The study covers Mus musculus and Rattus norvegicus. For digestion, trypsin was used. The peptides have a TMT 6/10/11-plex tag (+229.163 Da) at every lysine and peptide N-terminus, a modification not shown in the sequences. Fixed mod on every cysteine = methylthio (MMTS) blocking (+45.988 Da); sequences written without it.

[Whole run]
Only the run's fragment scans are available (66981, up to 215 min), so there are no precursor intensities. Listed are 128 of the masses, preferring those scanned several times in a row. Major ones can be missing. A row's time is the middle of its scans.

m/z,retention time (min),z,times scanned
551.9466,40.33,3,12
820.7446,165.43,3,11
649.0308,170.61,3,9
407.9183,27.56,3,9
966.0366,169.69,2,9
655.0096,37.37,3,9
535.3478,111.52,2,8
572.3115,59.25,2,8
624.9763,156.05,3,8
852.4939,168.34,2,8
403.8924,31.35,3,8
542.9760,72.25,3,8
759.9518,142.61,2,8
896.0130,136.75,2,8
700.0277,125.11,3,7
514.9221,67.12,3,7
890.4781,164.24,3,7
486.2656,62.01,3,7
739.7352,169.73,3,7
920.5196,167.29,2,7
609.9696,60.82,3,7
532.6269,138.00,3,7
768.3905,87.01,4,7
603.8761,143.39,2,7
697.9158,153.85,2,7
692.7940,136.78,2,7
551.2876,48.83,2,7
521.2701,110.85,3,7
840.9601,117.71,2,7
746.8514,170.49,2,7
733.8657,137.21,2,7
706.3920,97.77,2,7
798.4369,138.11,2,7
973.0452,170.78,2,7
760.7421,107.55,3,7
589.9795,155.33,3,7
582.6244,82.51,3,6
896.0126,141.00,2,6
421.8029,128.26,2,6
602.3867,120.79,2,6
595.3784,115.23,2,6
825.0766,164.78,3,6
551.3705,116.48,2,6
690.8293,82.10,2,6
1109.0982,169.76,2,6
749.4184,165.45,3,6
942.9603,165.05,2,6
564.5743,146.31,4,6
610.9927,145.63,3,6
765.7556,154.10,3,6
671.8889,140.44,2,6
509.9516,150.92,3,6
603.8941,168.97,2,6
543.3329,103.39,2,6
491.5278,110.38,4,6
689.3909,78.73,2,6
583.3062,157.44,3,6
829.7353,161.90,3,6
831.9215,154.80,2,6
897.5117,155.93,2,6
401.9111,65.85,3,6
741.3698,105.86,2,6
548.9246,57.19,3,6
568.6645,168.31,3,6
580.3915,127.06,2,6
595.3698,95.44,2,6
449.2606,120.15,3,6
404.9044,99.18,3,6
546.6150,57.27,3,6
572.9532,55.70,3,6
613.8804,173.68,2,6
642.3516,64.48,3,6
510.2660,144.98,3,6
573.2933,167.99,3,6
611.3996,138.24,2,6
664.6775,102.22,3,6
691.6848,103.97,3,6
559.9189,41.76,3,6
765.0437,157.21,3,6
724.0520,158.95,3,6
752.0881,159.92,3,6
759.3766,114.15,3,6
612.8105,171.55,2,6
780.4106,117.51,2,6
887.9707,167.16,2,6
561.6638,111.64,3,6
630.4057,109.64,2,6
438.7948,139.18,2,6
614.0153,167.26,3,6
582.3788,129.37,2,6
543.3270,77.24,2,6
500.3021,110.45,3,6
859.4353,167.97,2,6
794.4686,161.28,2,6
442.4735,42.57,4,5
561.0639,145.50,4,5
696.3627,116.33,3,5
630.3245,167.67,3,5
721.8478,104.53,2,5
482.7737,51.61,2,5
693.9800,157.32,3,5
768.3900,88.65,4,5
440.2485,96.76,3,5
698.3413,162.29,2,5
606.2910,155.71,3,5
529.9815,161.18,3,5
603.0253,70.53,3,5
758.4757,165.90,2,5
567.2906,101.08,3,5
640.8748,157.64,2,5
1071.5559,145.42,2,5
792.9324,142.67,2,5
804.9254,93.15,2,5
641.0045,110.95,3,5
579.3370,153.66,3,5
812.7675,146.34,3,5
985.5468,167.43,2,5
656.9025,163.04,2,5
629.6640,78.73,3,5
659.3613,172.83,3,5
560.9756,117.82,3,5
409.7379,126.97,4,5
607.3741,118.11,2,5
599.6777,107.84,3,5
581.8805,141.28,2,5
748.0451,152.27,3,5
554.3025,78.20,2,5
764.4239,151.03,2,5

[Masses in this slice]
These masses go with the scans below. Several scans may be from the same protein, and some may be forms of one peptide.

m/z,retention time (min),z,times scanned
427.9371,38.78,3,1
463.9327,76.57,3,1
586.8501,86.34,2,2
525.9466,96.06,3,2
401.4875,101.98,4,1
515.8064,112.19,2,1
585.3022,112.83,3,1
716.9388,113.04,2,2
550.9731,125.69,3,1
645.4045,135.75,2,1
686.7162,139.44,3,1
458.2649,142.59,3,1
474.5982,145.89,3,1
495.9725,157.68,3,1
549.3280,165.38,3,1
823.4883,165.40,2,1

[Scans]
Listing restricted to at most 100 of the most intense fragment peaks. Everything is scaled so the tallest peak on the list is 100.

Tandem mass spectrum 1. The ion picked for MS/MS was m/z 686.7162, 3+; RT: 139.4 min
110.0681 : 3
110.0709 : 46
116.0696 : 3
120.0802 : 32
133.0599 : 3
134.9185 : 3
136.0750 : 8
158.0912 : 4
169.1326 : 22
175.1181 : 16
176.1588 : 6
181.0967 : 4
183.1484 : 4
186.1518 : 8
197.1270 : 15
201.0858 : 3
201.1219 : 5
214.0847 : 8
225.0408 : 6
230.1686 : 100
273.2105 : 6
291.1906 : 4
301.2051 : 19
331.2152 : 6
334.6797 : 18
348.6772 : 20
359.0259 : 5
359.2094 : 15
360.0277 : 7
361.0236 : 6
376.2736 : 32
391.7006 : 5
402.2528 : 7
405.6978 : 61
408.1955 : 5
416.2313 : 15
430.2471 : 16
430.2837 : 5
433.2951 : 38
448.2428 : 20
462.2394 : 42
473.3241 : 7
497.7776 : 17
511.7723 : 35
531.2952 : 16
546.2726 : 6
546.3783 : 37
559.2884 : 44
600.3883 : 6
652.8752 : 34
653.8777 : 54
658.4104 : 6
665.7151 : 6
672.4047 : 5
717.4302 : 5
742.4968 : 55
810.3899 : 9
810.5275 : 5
Candidate: AEEHNIVFM(ox)PVIGK [very high, 99%]
From: Tuftelin-interacting protein 11 (Tfip11, Q5U2Y6, Rattus norvegicus)
Peak assignments: 110.07 [immonium H] | 120.08 [immonium F] | 169.13 [int(PV-CO)] | 197.13 [int(PV)] | 230.17 [whole tag] | 273.21 [a1] | 301.21 [b1] | 348.68 [b4++] | 376.27 [y1] | 402.25 [a2] | 405.70 [b5++] | 430.25 [b2] | 433.30 [y2] | 462.24 [b6++] | 511.77 [b7++] | 531.30 [a3] | 546.38 [y3] | 559.29 [b3] | 742.50 [y5] | 810.39 [b5]

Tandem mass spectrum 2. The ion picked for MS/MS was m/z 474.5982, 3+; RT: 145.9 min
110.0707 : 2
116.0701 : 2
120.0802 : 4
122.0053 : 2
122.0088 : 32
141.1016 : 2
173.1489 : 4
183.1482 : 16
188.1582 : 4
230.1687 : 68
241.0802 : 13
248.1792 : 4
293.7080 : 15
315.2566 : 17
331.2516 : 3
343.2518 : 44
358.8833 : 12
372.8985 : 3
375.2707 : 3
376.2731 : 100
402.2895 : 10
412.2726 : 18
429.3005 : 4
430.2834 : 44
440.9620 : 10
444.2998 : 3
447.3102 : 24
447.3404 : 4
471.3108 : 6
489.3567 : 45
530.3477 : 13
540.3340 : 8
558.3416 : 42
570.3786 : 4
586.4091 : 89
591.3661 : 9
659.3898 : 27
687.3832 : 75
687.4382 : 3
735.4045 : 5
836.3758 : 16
Candidate: LSQECPIK [very high, 99%]
From: eIF5-mimic protein 1 (Bzw2, Q9WTT7, Rattus norvegicus)
Peak assignments: 230.17 [whole tag] | 293.71 [y3++] | 315.26 [a1] | 343.25 [b1] | 376.27 [y1] | 402.29 [a2] | 412.27 [b2-H2O] | 430.28 [b2] | 489.36 [y2] | 530.35 [a3] | 540.33 [b3-H2O] | 558.34 [b3] | 586.41 [y3] | 659.39 [a4] | 687.38 [b4] | 735.40 [y4] | 836.38 [b5]

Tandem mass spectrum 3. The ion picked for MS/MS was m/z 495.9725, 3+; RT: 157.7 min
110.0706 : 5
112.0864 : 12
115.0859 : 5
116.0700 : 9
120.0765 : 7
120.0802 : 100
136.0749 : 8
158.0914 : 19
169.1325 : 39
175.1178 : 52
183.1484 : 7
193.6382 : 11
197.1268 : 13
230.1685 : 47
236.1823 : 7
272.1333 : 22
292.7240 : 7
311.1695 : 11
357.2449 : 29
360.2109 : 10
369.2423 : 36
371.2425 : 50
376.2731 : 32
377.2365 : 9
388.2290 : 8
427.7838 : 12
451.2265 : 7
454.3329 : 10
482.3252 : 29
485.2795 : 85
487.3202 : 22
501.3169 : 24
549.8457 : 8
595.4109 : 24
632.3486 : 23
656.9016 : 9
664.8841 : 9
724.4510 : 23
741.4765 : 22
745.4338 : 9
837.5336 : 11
Candidate: RLLELFPVNR [very high, 99%]
From: eIF5-mimic protein 1 (Bzw2, Q9WTT7, Rattus norvegicus)
Peak assignments: 112.09 [immonium R-NH3] | 120.08 [immonium F] | 158.09 [y1-NH3] | 169.13 [int(PV-CO)] | 175.12 [y1] | 193.64 [b1++] | 197.13 [int(PV)] | 230.17 [whole tag] | 272.13 [y2-NH3] | 311.17 [int(PVN)] | 371.24 [b4++] | 388.23 [y3] | 427.78 [b5++] | 482.33 [b2-NH3] | 485.28 [y4] | 501.32 [b6++] | 549.85 [b7++] | 595.41 [b3-NH3] | 632.35 [y5] | 724.45 [b4-NH3] | 741.48 [b4] | 745.43 [y6] | 837.53 [b5-NH3]

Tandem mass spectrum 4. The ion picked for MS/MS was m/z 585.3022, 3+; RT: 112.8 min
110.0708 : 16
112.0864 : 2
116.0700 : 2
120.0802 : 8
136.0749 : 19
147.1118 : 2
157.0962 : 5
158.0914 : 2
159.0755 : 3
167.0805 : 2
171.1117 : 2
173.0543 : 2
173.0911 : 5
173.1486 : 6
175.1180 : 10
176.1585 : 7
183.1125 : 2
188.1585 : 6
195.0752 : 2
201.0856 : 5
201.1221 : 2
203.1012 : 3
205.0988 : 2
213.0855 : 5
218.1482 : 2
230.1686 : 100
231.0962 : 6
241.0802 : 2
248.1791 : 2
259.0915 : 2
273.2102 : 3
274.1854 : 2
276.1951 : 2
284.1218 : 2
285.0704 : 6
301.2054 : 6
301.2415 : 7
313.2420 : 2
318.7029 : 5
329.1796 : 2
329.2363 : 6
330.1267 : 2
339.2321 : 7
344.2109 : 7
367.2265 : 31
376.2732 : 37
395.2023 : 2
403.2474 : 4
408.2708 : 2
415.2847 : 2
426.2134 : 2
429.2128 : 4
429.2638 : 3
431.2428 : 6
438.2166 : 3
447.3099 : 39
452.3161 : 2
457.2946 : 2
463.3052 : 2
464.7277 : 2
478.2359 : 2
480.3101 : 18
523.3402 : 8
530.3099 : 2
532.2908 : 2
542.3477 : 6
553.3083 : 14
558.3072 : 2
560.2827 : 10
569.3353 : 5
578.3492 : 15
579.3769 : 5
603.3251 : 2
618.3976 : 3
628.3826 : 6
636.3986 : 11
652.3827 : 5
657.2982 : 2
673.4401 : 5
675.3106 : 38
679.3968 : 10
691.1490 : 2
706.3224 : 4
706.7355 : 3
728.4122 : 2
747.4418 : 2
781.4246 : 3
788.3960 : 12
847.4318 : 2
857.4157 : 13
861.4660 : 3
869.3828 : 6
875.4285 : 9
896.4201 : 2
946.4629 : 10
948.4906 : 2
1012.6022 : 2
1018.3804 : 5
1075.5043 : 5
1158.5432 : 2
Candidate: NSEDLSAETMAK [very high, 99%]
From: Protein phosphatase methylesterase 1 (Ppme1, Q4FZT2, Rattus norvegicus)
Peak assignments: 230.17 [whole tag] | 344.21 [b1] | 376.27 [y1] | 403.25 [a2] | 431.24 [b2] | 447.31 [y2] | 532.29 [a3] | 560.28 [b3] | 578.35 [y3] | 657.30 [b4-H2O] | 675.31 [b4] | 679.40 [y4] | 788.40 [b5] | 847.43 [a6] | 857.42 [b6-H2O] | 861.47 [y6-H2O] | 875.43 [b6] | 946.46 [b7] | 948.49 [y7-H2O] | 1075.50 [b8] | 1158.54 [b9-H2O]

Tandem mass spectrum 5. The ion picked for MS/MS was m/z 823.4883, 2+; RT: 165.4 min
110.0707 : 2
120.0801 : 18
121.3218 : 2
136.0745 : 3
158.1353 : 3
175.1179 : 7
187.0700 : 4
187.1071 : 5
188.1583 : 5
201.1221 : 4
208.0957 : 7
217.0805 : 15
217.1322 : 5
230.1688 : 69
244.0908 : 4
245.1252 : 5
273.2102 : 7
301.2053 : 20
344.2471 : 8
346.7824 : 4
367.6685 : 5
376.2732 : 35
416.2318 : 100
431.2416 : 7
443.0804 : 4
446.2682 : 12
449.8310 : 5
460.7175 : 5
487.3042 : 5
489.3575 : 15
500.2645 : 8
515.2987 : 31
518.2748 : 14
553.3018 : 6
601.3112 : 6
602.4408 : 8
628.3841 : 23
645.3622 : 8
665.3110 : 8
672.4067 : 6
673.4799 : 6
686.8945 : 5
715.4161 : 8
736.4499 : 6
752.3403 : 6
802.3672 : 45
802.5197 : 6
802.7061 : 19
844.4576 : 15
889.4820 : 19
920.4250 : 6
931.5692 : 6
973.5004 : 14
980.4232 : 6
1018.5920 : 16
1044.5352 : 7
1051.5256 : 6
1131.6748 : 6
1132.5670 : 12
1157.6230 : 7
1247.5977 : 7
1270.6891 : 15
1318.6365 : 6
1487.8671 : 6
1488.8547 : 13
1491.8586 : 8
Candidate: ADVLSEEAILK [very high, 99%]
From: eIF5-mimic protein 1 (Bzw2, Q9WTT7, Rattus norvegicus)
Peak assignments: 201.12 [int(LS)] | 217.08 [int(SE)] | 230.17 [whole tag] | 273.21 [a1] | 301.21 [b1] | 376.27 [y1] | 416.23 [b2] | 487.30 [a3] | 489.36 [y2] | 515.30 [b3] | 602.44 [y3] | 628.38 [b4] | 673.48 [y4] | 715.42 [b5] | 802.52 [y5] | 844.46 [b6] | 931.57 [y6] | 973.50 [b7] | 1018.59 [y7] | 1044.54 [b8] | 1131.67 [y8] | 1157.62 [b9]

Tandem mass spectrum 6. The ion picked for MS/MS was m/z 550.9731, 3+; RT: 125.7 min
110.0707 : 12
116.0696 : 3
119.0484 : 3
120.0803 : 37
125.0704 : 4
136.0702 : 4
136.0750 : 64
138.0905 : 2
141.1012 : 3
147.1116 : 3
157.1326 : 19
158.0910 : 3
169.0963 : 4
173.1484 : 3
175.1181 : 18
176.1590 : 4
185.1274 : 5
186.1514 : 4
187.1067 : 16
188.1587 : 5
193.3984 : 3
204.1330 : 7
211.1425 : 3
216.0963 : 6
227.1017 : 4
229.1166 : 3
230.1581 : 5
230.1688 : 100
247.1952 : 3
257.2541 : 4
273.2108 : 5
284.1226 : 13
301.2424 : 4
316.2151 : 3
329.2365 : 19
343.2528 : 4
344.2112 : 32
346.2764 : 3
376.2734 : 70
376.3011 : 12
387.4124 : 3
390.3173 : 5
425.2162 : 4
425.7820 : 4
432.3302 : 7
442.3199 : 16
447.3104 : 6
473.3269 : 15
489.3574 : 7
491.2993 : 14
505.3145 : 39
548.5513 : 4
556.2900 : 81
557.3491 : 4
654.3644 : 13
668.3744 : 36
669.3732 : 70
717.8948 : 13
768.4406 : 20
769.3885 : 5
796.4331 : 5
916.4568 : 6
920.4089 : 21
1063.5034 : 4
Candidate: NPDLVSQYEK [very high, 99%]
From: Archaemetzincin-2 (Amz2, Q400C7, Rattus norvegicus)
Peak assignments: 136.08 [immonium Y] | 169.10 [int(VS-H2O)] | 187.11 [int(VS)] | 216.10 [int(SQ)] | 229.12 [int(DL)] | 230.17 [whole tag] | 316.22 [a1] | 344.21 [b1] | 376.27 [y1] | 505.31 [y2] | 556.29 [b3] | 668.37 [y3] | 669.37 [b4] | 768.44 [b5] | 796.43 [y4]

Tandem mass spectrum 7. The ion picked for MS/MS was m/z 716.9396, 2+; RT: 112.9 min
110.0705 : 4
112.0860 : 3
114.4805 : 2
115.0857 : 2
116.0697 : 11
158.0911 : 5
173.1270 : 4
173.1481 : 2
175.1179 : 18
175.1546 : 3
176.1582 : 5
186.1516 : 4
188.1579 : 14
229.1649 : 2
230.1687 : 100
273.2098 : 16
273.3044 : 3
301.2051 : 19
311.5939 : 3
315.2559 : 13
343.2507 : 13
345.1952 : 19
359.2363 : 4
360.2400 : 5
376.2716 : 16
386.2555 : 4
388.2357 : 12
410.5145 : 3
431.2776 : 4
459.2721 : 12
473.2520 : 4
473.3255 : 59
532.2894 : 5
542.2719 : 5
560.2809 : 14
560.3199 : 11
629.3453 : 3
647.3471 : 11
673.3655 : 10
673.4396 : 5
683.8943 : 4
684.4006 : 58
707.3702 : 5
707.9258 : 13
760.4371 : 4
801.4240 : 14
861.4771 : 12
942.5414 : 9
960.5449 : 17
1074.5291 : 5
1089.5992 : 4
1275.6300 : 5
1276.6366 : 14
Candidate: ASATSLTVPK [very high, 99%]
From: TAP binding protein (Tapbp, A0ABK0LGP5, Rattus norvegicus)
Peak assignments: 230.17 [whole tag] | 273.21 [a1] | 301.21 [b1] | 360.24 [a2] | 376.27 [y1] | 388.24 [b2] | 431.28 [a3] | 459.27 [b3] | 473.33 [y2] | 560.32 [b4] | 629.35 [b5-H2O] | 647.35 [b5] | 673.44 [y4] | 707.93 [precursor-H2O++] | 760.44 [b6] | 861.48 [b7] | 942.54 [b8-H2O] | 960.54 [b8]

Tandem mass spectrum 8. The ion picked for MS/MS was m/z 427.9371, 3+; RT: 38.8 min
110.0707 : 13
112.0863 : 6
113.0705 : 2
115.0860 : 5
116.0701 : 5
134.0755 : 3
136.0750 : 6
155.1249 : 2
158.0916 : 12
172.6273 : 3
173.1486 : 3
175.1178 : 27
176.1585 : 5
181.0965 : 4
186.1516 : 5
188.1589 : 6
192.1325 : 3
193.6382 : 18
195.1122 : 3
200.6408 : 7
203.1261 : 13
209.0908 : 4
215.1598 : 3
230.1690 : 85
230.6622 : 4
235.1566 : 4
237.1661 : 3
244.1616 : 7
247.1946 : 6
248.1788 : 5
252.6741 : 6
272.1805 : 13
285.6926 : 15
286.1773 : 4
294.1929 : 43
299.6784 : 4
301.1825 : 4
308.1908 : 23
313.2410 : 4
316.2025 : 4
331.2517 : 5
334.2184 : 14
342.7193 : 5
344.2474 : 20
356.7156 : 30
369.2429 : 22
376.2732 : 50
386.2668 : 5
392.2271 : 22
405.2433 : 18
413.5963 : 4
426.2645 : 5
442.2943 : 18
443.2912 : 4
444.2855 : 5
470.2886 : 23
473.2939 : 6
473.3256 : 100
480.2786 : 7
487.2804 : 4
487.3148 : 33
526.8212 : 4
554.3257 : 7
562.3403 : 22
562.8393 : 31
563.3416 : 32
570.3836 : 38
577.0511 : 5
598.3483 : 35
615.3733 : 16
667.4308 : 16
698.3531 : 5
Candidate: RTQPPPK [very high, 99%]
From: NADH dehydrogenase [ubiquinone] 1 alpha subcomplex subunit 7 (Ndufa7, Q9Z1P6, Mus musculus)
Peak assignments: 112.09 [immonium R-NH3] | 193.64 [b1++] | 195.11 [int(PP)] | 230.17 [whole tag] | 235.16 [b2-H2O++] | 237.17 [y2++] | 244.16 [b2++] | 285.69 [y3++] | 299.68 [b3-NH3++] | 308.19 [b3++] | 334.22 [y4++] | 356.72 [b4++] | 376.27 [y1] | 386.27 [b1] | 405.24 [b5++] | 470.29 [b2-NH3] | 473.33 [y2] | 487.31 [b2] | 570.38 [y3] | 598.35 [b3-NH3] | 615.37 [b3] | 667.43 [y4]

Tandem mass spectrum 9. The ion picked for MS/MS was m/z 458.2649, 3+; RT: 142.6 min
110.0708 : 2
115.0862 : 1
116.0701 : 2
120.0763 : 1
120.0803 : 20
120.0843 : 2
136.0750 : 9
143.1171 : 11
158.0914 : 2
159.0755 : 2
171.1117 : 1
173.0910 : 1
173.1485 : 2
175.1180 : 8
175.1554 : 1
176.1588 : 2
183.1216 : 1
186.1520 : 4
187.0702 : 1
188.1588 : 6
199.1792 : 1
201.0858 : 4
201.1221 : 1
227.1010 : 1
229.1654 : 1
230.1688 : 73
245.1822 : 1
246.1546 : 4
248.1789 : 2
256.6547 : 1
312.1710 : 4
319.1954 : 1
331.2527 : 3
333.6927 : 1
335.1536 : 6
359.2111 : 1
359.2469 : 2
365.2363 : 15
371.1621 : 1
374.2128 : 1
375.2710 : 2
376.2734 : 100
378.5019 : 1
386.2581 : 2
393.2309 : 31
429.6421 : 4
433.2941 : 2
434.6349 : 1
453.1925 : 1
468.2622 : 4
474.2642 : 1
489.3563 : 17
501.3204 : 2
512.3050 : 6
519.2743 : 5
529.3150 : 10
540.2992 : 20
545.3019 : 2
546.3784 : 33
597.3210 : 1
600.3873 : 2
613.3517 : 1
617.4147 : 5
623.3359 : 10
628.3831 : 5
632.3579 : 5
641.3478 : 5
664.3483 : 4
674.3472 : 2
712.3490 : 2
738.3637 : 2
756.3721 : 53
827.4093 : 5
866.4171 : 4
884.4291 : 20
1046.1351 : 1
Candidate: YFTDAGLK [very high, 99%]
From: eIF5-mimic protein 1 (Bzw2, Q9WTT7, Rattus norvegicus)
Peak assignments: 120.08 [immonium F] | 136.08 [immonium Y] | 143.12 [int(GL-CO)] | 159.08 [int(DA-CO)] | 171.11 [int(GL)] | 187.07 [int(DA)] | 230.17 [whole tag] | 245.18 [y2++] | 359.25 [y1-NH3] | 365.24 [a1] | 376.27 [y1] | 393.23 [b1] | 489.36 [y2] | 512.31 [a2] | 540.30 [b2] | 546.38 [y3] | 600.39 [y4-NH3] | 613.35 [a3] | 617.41 [y4] | 623.34 [b3-H2O] | 641.35 [b3] | 738.36 [b4-H2O] | 756.37 [b4] | 827.41 [b5] | 866.42 [b6-H2O] | 884.43 [b6]

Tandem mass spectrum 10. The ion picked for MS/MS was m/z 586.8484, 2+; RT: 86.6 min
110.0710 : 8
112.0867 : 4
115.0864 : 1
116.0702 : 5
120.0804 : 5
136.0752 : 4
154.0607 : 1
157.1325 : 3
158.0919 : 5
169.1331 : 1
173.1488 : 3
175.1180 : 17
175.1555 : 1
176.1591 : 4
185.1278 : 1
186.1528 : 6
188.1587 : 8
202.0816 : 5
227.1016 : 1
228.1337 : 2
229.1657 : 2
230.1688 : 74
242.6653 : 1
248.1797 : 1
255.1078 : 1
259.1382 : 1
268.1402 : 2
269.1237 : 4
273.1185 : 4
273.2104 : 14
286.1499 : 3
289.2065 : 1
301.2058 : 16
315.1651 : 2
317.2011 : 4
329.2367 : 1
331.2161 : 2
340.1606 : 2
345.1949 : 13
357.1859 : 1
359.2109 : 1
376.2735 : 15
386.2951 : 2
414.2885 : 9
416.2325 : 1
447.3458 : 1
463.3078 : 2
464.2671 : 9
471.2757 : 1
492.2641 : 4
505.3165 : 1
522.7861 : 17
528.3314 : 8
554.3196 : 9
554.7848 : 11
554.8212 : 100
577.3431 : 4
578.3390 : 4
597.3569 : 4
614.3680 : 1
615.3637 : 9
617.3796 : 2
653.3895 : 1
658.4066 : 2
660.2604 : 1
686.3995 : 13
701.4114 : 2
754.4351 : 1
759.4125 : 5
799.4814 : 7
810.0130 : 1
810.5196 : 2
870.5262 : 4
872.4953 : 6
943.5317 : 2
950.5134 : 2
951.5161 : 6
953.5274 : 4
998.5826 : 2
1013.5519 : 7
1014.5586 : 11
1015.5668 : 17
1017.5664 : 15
Candidate: AINSALAQR [very high, 99%]
From: Transcription initiation factor IIA subunit 2 (Gtf2a2, O08950, Rattus norvegicus)
Peak assignments: 112.09 [immonium R-NH3] | 158.09 [y1-NH3] | 175.12 [y1] | 230.17 [whole tag] | 255.11 [int(NSA-H2O)] | 273.12 [int(NSA)] | 273.21 [a1] | 286.15 [y2-NH3] | 301.21 [b1] | 315.17 [int(INS)] | 357.19 [y3-NH3] | 386.30 [a2] | 414.29 [b2] | 528.33 [b3] | 578.34 [precursor-NH3++] | 597.36 [b4-H2O] | 615.36 [b4] | 658.41 [a5] | 686.40 [b5] | 759.41 [y7] | 799.48 [b6] | 870.53 [b7] | 872.50 [y8] | 998.58 [b8]

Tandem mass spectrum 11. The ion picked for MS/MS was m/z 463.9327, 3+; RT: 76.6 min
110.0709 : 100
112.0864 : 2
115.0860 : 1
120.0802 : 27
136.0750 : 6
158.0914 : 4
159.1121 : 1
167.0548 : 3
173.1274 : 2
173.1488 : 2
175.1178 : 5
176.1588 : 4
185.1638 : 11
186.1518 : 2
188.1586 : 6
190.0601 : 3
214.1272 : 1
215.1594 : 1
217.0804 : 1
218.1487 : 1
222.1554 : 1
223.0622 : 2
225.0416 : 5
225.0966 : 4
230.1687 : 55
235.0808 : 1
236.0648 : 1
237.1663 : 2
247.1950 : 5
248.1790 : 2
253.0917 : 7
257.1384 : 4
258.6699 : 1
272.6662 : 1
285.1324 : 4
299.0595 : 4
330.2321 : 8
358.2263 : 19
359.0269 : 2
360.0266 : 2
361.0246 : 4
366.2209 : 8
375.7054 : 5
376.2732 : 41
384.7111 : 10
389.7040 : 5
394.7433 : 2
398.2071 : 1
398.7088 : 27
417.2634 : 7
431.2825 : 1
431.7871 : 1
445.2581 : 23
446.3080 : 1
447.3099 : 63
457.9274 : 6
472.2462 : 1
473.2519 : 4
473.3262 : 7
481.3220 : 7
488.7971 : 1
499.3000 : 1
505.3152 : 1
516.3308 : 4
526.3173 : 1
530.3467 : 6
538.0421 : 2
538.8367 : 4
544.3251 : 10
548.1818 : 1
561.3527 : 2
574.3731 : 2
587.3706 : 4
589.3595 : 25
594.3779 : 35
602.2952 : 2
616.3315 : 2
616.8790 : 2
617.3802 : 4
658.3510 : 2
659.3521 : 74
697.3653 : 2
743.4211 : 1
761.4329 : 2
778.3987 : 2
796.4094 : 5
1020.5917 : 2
Candidate: QSVDHFAK [very high, 99%]
From: eIF5-mimic protein 1 (Bzw2, Q9WTT7, Rattus norvegicus)
Peak assignments: 110.07 [immonium H] | 120.08 [immonium F] | 225.10 [int(DH-CO)] | 230.17 [whole tag] | 253.09 [int(DH)] | 257.14 [int(HF-CO)] | 285.13 [int(HF)] | 330.23 [a1] | 358.23 [b1] | 366.22 [y4++] | 376.27 [y1] | 389.70 [b5-H2O++] | 398.71 [b5++] | 417.26 [a2] | 445.26 [b2] | 447.31 [y2] | 457.93 [precursor-H2O+++] | 472.25 [b6++] | 516.33 [a3] | 526.32 [b3-H2O] | 544.33 [b3] | 594.38 [y3] | 659.35 [b4] | 778.40 [b5-H2O] | 796.41 [b5]

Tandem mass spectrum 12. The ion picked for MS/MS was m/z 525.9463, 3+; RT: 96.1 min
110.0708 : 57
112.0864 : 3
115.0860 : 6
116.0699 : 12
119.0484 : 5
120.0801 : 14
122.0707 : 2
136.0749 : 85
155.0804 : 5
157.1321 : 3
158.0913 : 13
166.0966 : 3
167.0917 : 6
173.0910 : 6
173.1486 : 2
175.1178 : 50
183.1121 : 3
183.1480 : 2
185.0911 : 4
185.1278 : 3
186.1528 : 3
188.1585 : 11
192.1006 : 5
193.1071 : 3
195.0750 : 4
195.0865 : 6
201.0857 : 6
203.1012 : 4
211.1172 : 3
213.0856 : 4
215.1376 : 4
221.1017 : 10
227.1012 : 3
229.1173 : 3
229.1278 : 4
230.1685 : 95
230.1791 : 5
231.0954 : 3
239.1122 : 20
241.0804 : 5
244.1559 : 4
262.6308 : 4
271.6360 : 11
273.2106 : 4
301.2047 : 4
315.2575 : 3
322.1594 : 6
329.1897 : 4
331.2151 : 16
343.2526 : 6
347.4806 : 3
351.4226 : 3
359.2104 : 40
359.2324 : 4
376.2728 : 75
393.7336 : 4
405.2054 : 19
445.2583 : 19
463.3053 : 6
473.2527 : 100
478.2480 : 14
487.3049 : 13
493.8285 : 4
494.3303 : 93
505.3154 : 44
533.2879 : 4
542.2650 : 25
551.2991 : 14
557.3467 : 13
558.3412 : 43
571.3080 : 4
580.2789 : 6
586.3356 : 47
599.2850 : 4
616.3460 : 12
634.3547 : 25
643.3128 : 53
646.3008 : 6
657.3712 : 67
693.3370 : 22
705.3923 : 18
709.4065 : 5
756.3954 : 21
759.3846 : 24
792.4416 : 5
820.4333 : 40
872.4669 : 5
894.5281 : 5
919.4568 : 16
Candidate: ENIAYLTHTER [very high, 99%]
From: Tuftelin-interacting protein 11 (Tfip11, Q5U2Y6, Rattus norvegicus)
Peak assignments: 110.07 [immonium H] | 112.09 [immonium R-NH3] | 136.07 [immonium Y] | 157.13 [int(IA-CO)] | 158.09 [y1-NH3] | 175.12 [y1] | 185.13 [int(IA)] | 203.10 [int(TE-CO)] | 211.12 [int(TH-CO)] | 213.09 [int(TE-H2O)] | 215.14 [int(LT)] | 221.10 [int(TH-H2O)] | 230.17 [whole tag] | 231.10 [int(TE)] | 239.11 [int(TH)] | 262.63 [y4-H2O++] | 271.64 [y4++] | 322.16 [y5++] | 331.22 [a1] | 359.21 [b1] | 405.21 [y3] | 445.26 [a2] | 473.25 [b2] | 542.27 [y4] | 558.34 [a3] | 586.34 [b3] | 643.31 [y5] | 657.37 [b4] | 756.40 [y6] | 792.44 [a5] | 820.43 [b5] | 919.46 [y7]

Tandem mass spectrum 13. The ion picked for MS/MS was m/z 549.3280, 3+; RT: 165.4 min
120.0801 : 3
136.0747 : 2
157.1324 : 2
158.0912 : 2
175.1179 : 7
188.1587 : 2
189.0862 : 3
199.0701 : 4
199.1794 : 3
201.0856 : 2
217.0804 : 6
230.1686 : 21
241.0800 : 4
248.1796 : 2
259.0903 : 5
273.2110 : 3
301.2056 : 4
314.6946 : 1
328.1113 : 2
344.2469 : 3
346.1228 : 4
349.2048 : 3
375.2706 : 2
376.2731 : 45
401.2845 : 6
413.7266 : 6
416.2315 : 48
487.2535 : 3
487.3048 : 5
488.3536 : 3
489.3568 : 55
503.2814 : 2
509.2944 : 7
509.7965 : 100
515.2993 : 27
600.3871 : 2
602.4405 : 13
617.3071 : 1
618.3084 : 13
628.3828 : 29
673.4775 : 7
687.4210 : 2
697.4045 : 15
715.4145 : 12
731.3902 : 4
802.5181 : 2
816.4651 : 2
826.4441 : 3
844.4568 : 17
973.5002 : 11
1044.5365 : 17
The same neutral mass as scan 5, in a different charge state and at about the same time. The peaks in common include scan 5's b6, b7, b8, y1, y2, y3, y4 and y5.
Candidate: ADVLSEEAILK [very high, 99%]
From: eIF5-mimic protein 1 (Bzw2, Q9WTT7, Rattus norvegicus)
Peak assignments: 189.09 [int(SE-CO)] | 199.07 [int(SE-H2O)] | 201.09 [int(EA)] | 217.08 [int(SE)] | 230.17 [whole tag] | 241.08 [int(EE-H2O)] | 259.09 [int(EE)] | 273.21 [a1] | 301.21 [b1] | 328.11 [int(SEE-H2O)] | 346.12 [int(SEE)] | 376.27 [y1] | 416.23 [b2] | 487.30 [a3] | 489.36 [y2] | 509.80 [y7++] | 515.30 [b3] | 600.39 [a4] | 602.44 [y3] | 628.38 [b4] | 673.48 [y4] | 687.42 [a5] | 697.40 [b5-H2O] | 715.41 [b5] | 802.52 [y5] | 816.47 [a6] | 826.44 [b6-H2O] | 844.46 [b6] | 973.50 [b7] | 1044.54 [b8]

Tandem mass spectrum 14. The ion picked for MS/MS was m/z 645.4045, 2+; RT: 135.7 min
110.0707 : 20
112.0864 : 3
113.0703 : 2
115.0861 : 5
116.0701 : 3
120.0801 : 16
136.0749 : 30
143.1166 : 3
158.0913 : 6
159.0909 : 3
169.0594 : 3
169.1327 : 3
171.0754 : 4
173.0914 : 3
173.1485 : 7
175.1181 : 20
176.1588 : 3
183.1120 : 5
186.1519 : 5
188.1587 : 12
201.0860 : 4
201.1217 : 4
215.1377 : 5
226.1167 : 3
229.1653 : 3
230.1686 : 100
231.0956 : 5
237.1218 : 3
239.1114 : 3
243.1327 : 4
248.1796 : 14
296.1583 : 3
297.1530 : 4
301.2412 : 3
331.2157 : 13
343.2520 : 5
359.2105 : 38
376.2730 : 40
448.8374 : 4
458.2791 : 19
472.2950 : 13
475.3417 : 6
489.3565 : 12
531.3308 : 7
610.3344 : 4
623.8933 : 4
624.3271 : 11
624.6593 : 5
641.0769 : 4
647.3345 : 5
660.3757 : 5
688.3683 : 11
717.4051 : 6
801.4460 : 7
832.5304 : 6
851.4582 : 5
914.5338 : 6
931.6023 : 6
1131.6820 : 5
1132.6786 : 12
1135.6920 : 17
Candidate: EVTELIK [low, 40%]
From: Transcription initiation factor IIA subunit 2 (Gtf2a2, O08950, Rattus norvegicus), if the peptide is right
Peak assignments: 230.17 [whole tag] | 331.22 [a1] | 359.21 [b1] | 376.27 [y1] | 458.28 [b2] | 489.36 [y2] | 531.33 [a3] | 660.38 [a4] | 688.37 [b4] | 801.45 [b5] | 832.53 [y5] | 914.53 [b6] | 931.60 [y6]

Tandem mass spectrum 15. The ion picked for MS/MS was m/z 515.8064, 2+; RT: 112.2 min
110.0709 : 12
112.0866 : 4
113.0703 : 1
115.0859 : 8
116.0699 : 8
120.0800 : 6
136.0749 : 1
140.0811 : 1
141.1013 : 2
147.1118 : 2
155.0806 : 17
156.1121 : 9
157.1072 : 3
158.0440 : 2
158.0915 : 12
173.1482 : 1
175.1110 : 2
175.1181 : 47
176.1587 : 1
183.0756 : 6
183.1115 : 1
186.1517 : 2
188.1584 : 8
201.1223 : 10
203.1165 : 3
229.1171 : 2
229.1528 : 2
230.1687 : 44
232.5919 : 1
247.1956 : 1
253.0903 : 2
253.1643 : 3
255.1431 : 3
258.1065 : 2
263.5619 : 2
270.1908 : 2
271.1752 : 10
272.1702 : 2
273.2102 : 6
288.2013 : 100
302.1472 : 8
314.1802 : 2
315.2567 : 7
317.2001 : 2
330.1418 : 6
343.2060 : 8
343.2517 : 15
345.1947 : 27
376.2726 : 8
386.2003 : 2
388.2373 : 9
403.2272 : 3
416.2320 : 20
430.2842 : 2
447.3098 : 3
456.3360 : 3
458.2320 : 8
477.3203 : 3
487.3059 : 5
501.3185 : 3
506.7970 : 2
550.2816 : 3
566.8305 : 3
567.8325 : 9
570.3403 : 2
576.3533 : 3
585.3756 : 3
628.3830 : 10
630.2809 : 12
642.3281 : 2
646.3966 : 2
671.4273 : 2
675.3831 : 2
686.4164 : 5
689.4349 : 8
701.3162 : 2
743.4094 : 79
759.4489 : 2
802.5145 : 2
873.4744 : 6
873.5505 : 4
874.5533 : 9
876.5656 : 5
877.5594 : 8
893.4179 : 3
Candidate: DAVLDLR [high, 90%]
From: TAP binding protein (Tapbp, A0ABK0LGP5, Rattus norvegicus)
Peak assignments: 112.09 [immonium R-NH3] | 157.11 [y1-H2O] | 158.09 [y1-NH3] | 175.12 [y1] | 201.12 [int(LD-CO)] | 229.12 [int(LD)] | 230.17 [whole tag] | 270.19 [y2-H2O] | 271.18 [y2-NH3] | 288.20 [y2] | 317.20 [a1] | 345.19 [b1] | 386.20 [y3-NH3] | 388.24 [a2] | 403.23 [y3] | 416.23 [b2] | 487.31 [a3] | 506.80 [precursor-H2O++] | 628.38 [b4] | 686.42 [y6] | 743.41 [b5]

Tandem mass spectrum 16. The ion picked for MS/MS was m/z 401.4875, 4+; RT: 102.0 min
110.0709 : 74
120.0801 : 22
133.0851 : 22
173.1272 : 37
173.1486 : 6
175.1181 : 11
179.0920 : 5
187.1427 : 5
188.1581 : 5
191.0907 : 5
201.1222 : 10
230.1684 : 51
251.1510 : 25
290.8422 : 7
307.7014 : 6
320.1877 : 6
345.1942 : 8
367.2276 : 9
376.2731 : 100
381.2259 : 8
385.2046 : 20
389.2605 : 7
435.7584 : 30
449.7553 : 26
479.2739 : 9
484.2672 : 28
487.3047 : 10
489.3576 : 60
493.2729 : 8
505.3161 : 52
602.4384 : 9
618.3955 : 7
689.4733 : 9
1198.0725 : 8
Candidate: DRLFHSLEK [very high, 99%]
From: Protein Hook homolog 3 (Hook3, Q8BUK6, Mus musculus)
Peak assignments: 110.07 [immonium H] | 120.08 [immonium F] | 173.13 [int(SL-CO)] | 201.12 [int(SL)] | 230.17 [whole tag] | 251.15 [b2++] | 345.19 [b1] | 376.27 [y1] | 381.23 [b4++] | 449.76 [b5++] | 484.27 [b2-NH3] | 487.30 [y2-H2O] | 493.27 [b6++] | 505.32 [y2] | 618.40 [y3]

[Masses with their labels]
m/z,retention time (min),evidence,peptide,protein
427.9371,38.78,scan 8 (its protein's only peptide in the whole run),RTQPPPK,Ndufa7 (rests on one peptide)
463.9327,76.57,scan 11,QSVDHFAK,Bzw2
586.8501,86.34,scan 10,AINSALAQR,Gtf2a2
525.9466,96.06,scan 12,ENIAYLTHTER,Tfip11
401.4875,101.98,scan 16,DRLFHSLEK,Hook3
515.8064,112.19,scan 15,DAVLDLR,Tapbp
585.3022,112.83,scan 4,NSEDLSAETMAK,Ppme1
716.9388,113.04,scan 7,ASATSLTVPK,Tapbp
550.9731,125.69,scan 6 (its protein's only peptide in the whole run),NPDLVSQYEK,Amz2 (rests on one peptide)
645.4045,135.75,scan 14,EVTELIK (only a guess),"Gtf2a2, if the peptide is right"
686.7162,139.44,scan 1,AEEHNIVFM(ox)PVIGK,Tfip11
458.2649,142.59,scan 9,YFTDAGLK,Bzw2
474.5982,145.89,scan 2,LSQECPIK,Bzw2
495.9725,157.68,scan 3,RLLELFPVNR,Bzw2
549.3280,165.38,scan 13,ADVLSEEAILK,Bzw2
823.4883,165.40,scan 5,ADVLSEEAILK,Bzw2

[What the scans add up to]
- Scans 1 and 12: 2 peptides of Tuftelin-interacting protein 11 (Tfip11, Q5U2Y6, Rattus norvegicus). These scans cover residues 729-739 and 781-794 of its 837 residues.
- Scans 2, 3, 5, 9, 11 and 13: 5 peptides of eIF5-mimic protein 1 (Bzw2, Q9WTT7, Rattus norvegicus). These scans cover residues 215-240, 266-273 and 370-380 of its 419 residues.
- Scans 7 and 15: 2 peptides of TAP binding protein (Tapbp, A0ABK0LGP5, Rattus norvegicus). These scans cover residues 227-233 and 500-509 of its 515 residues.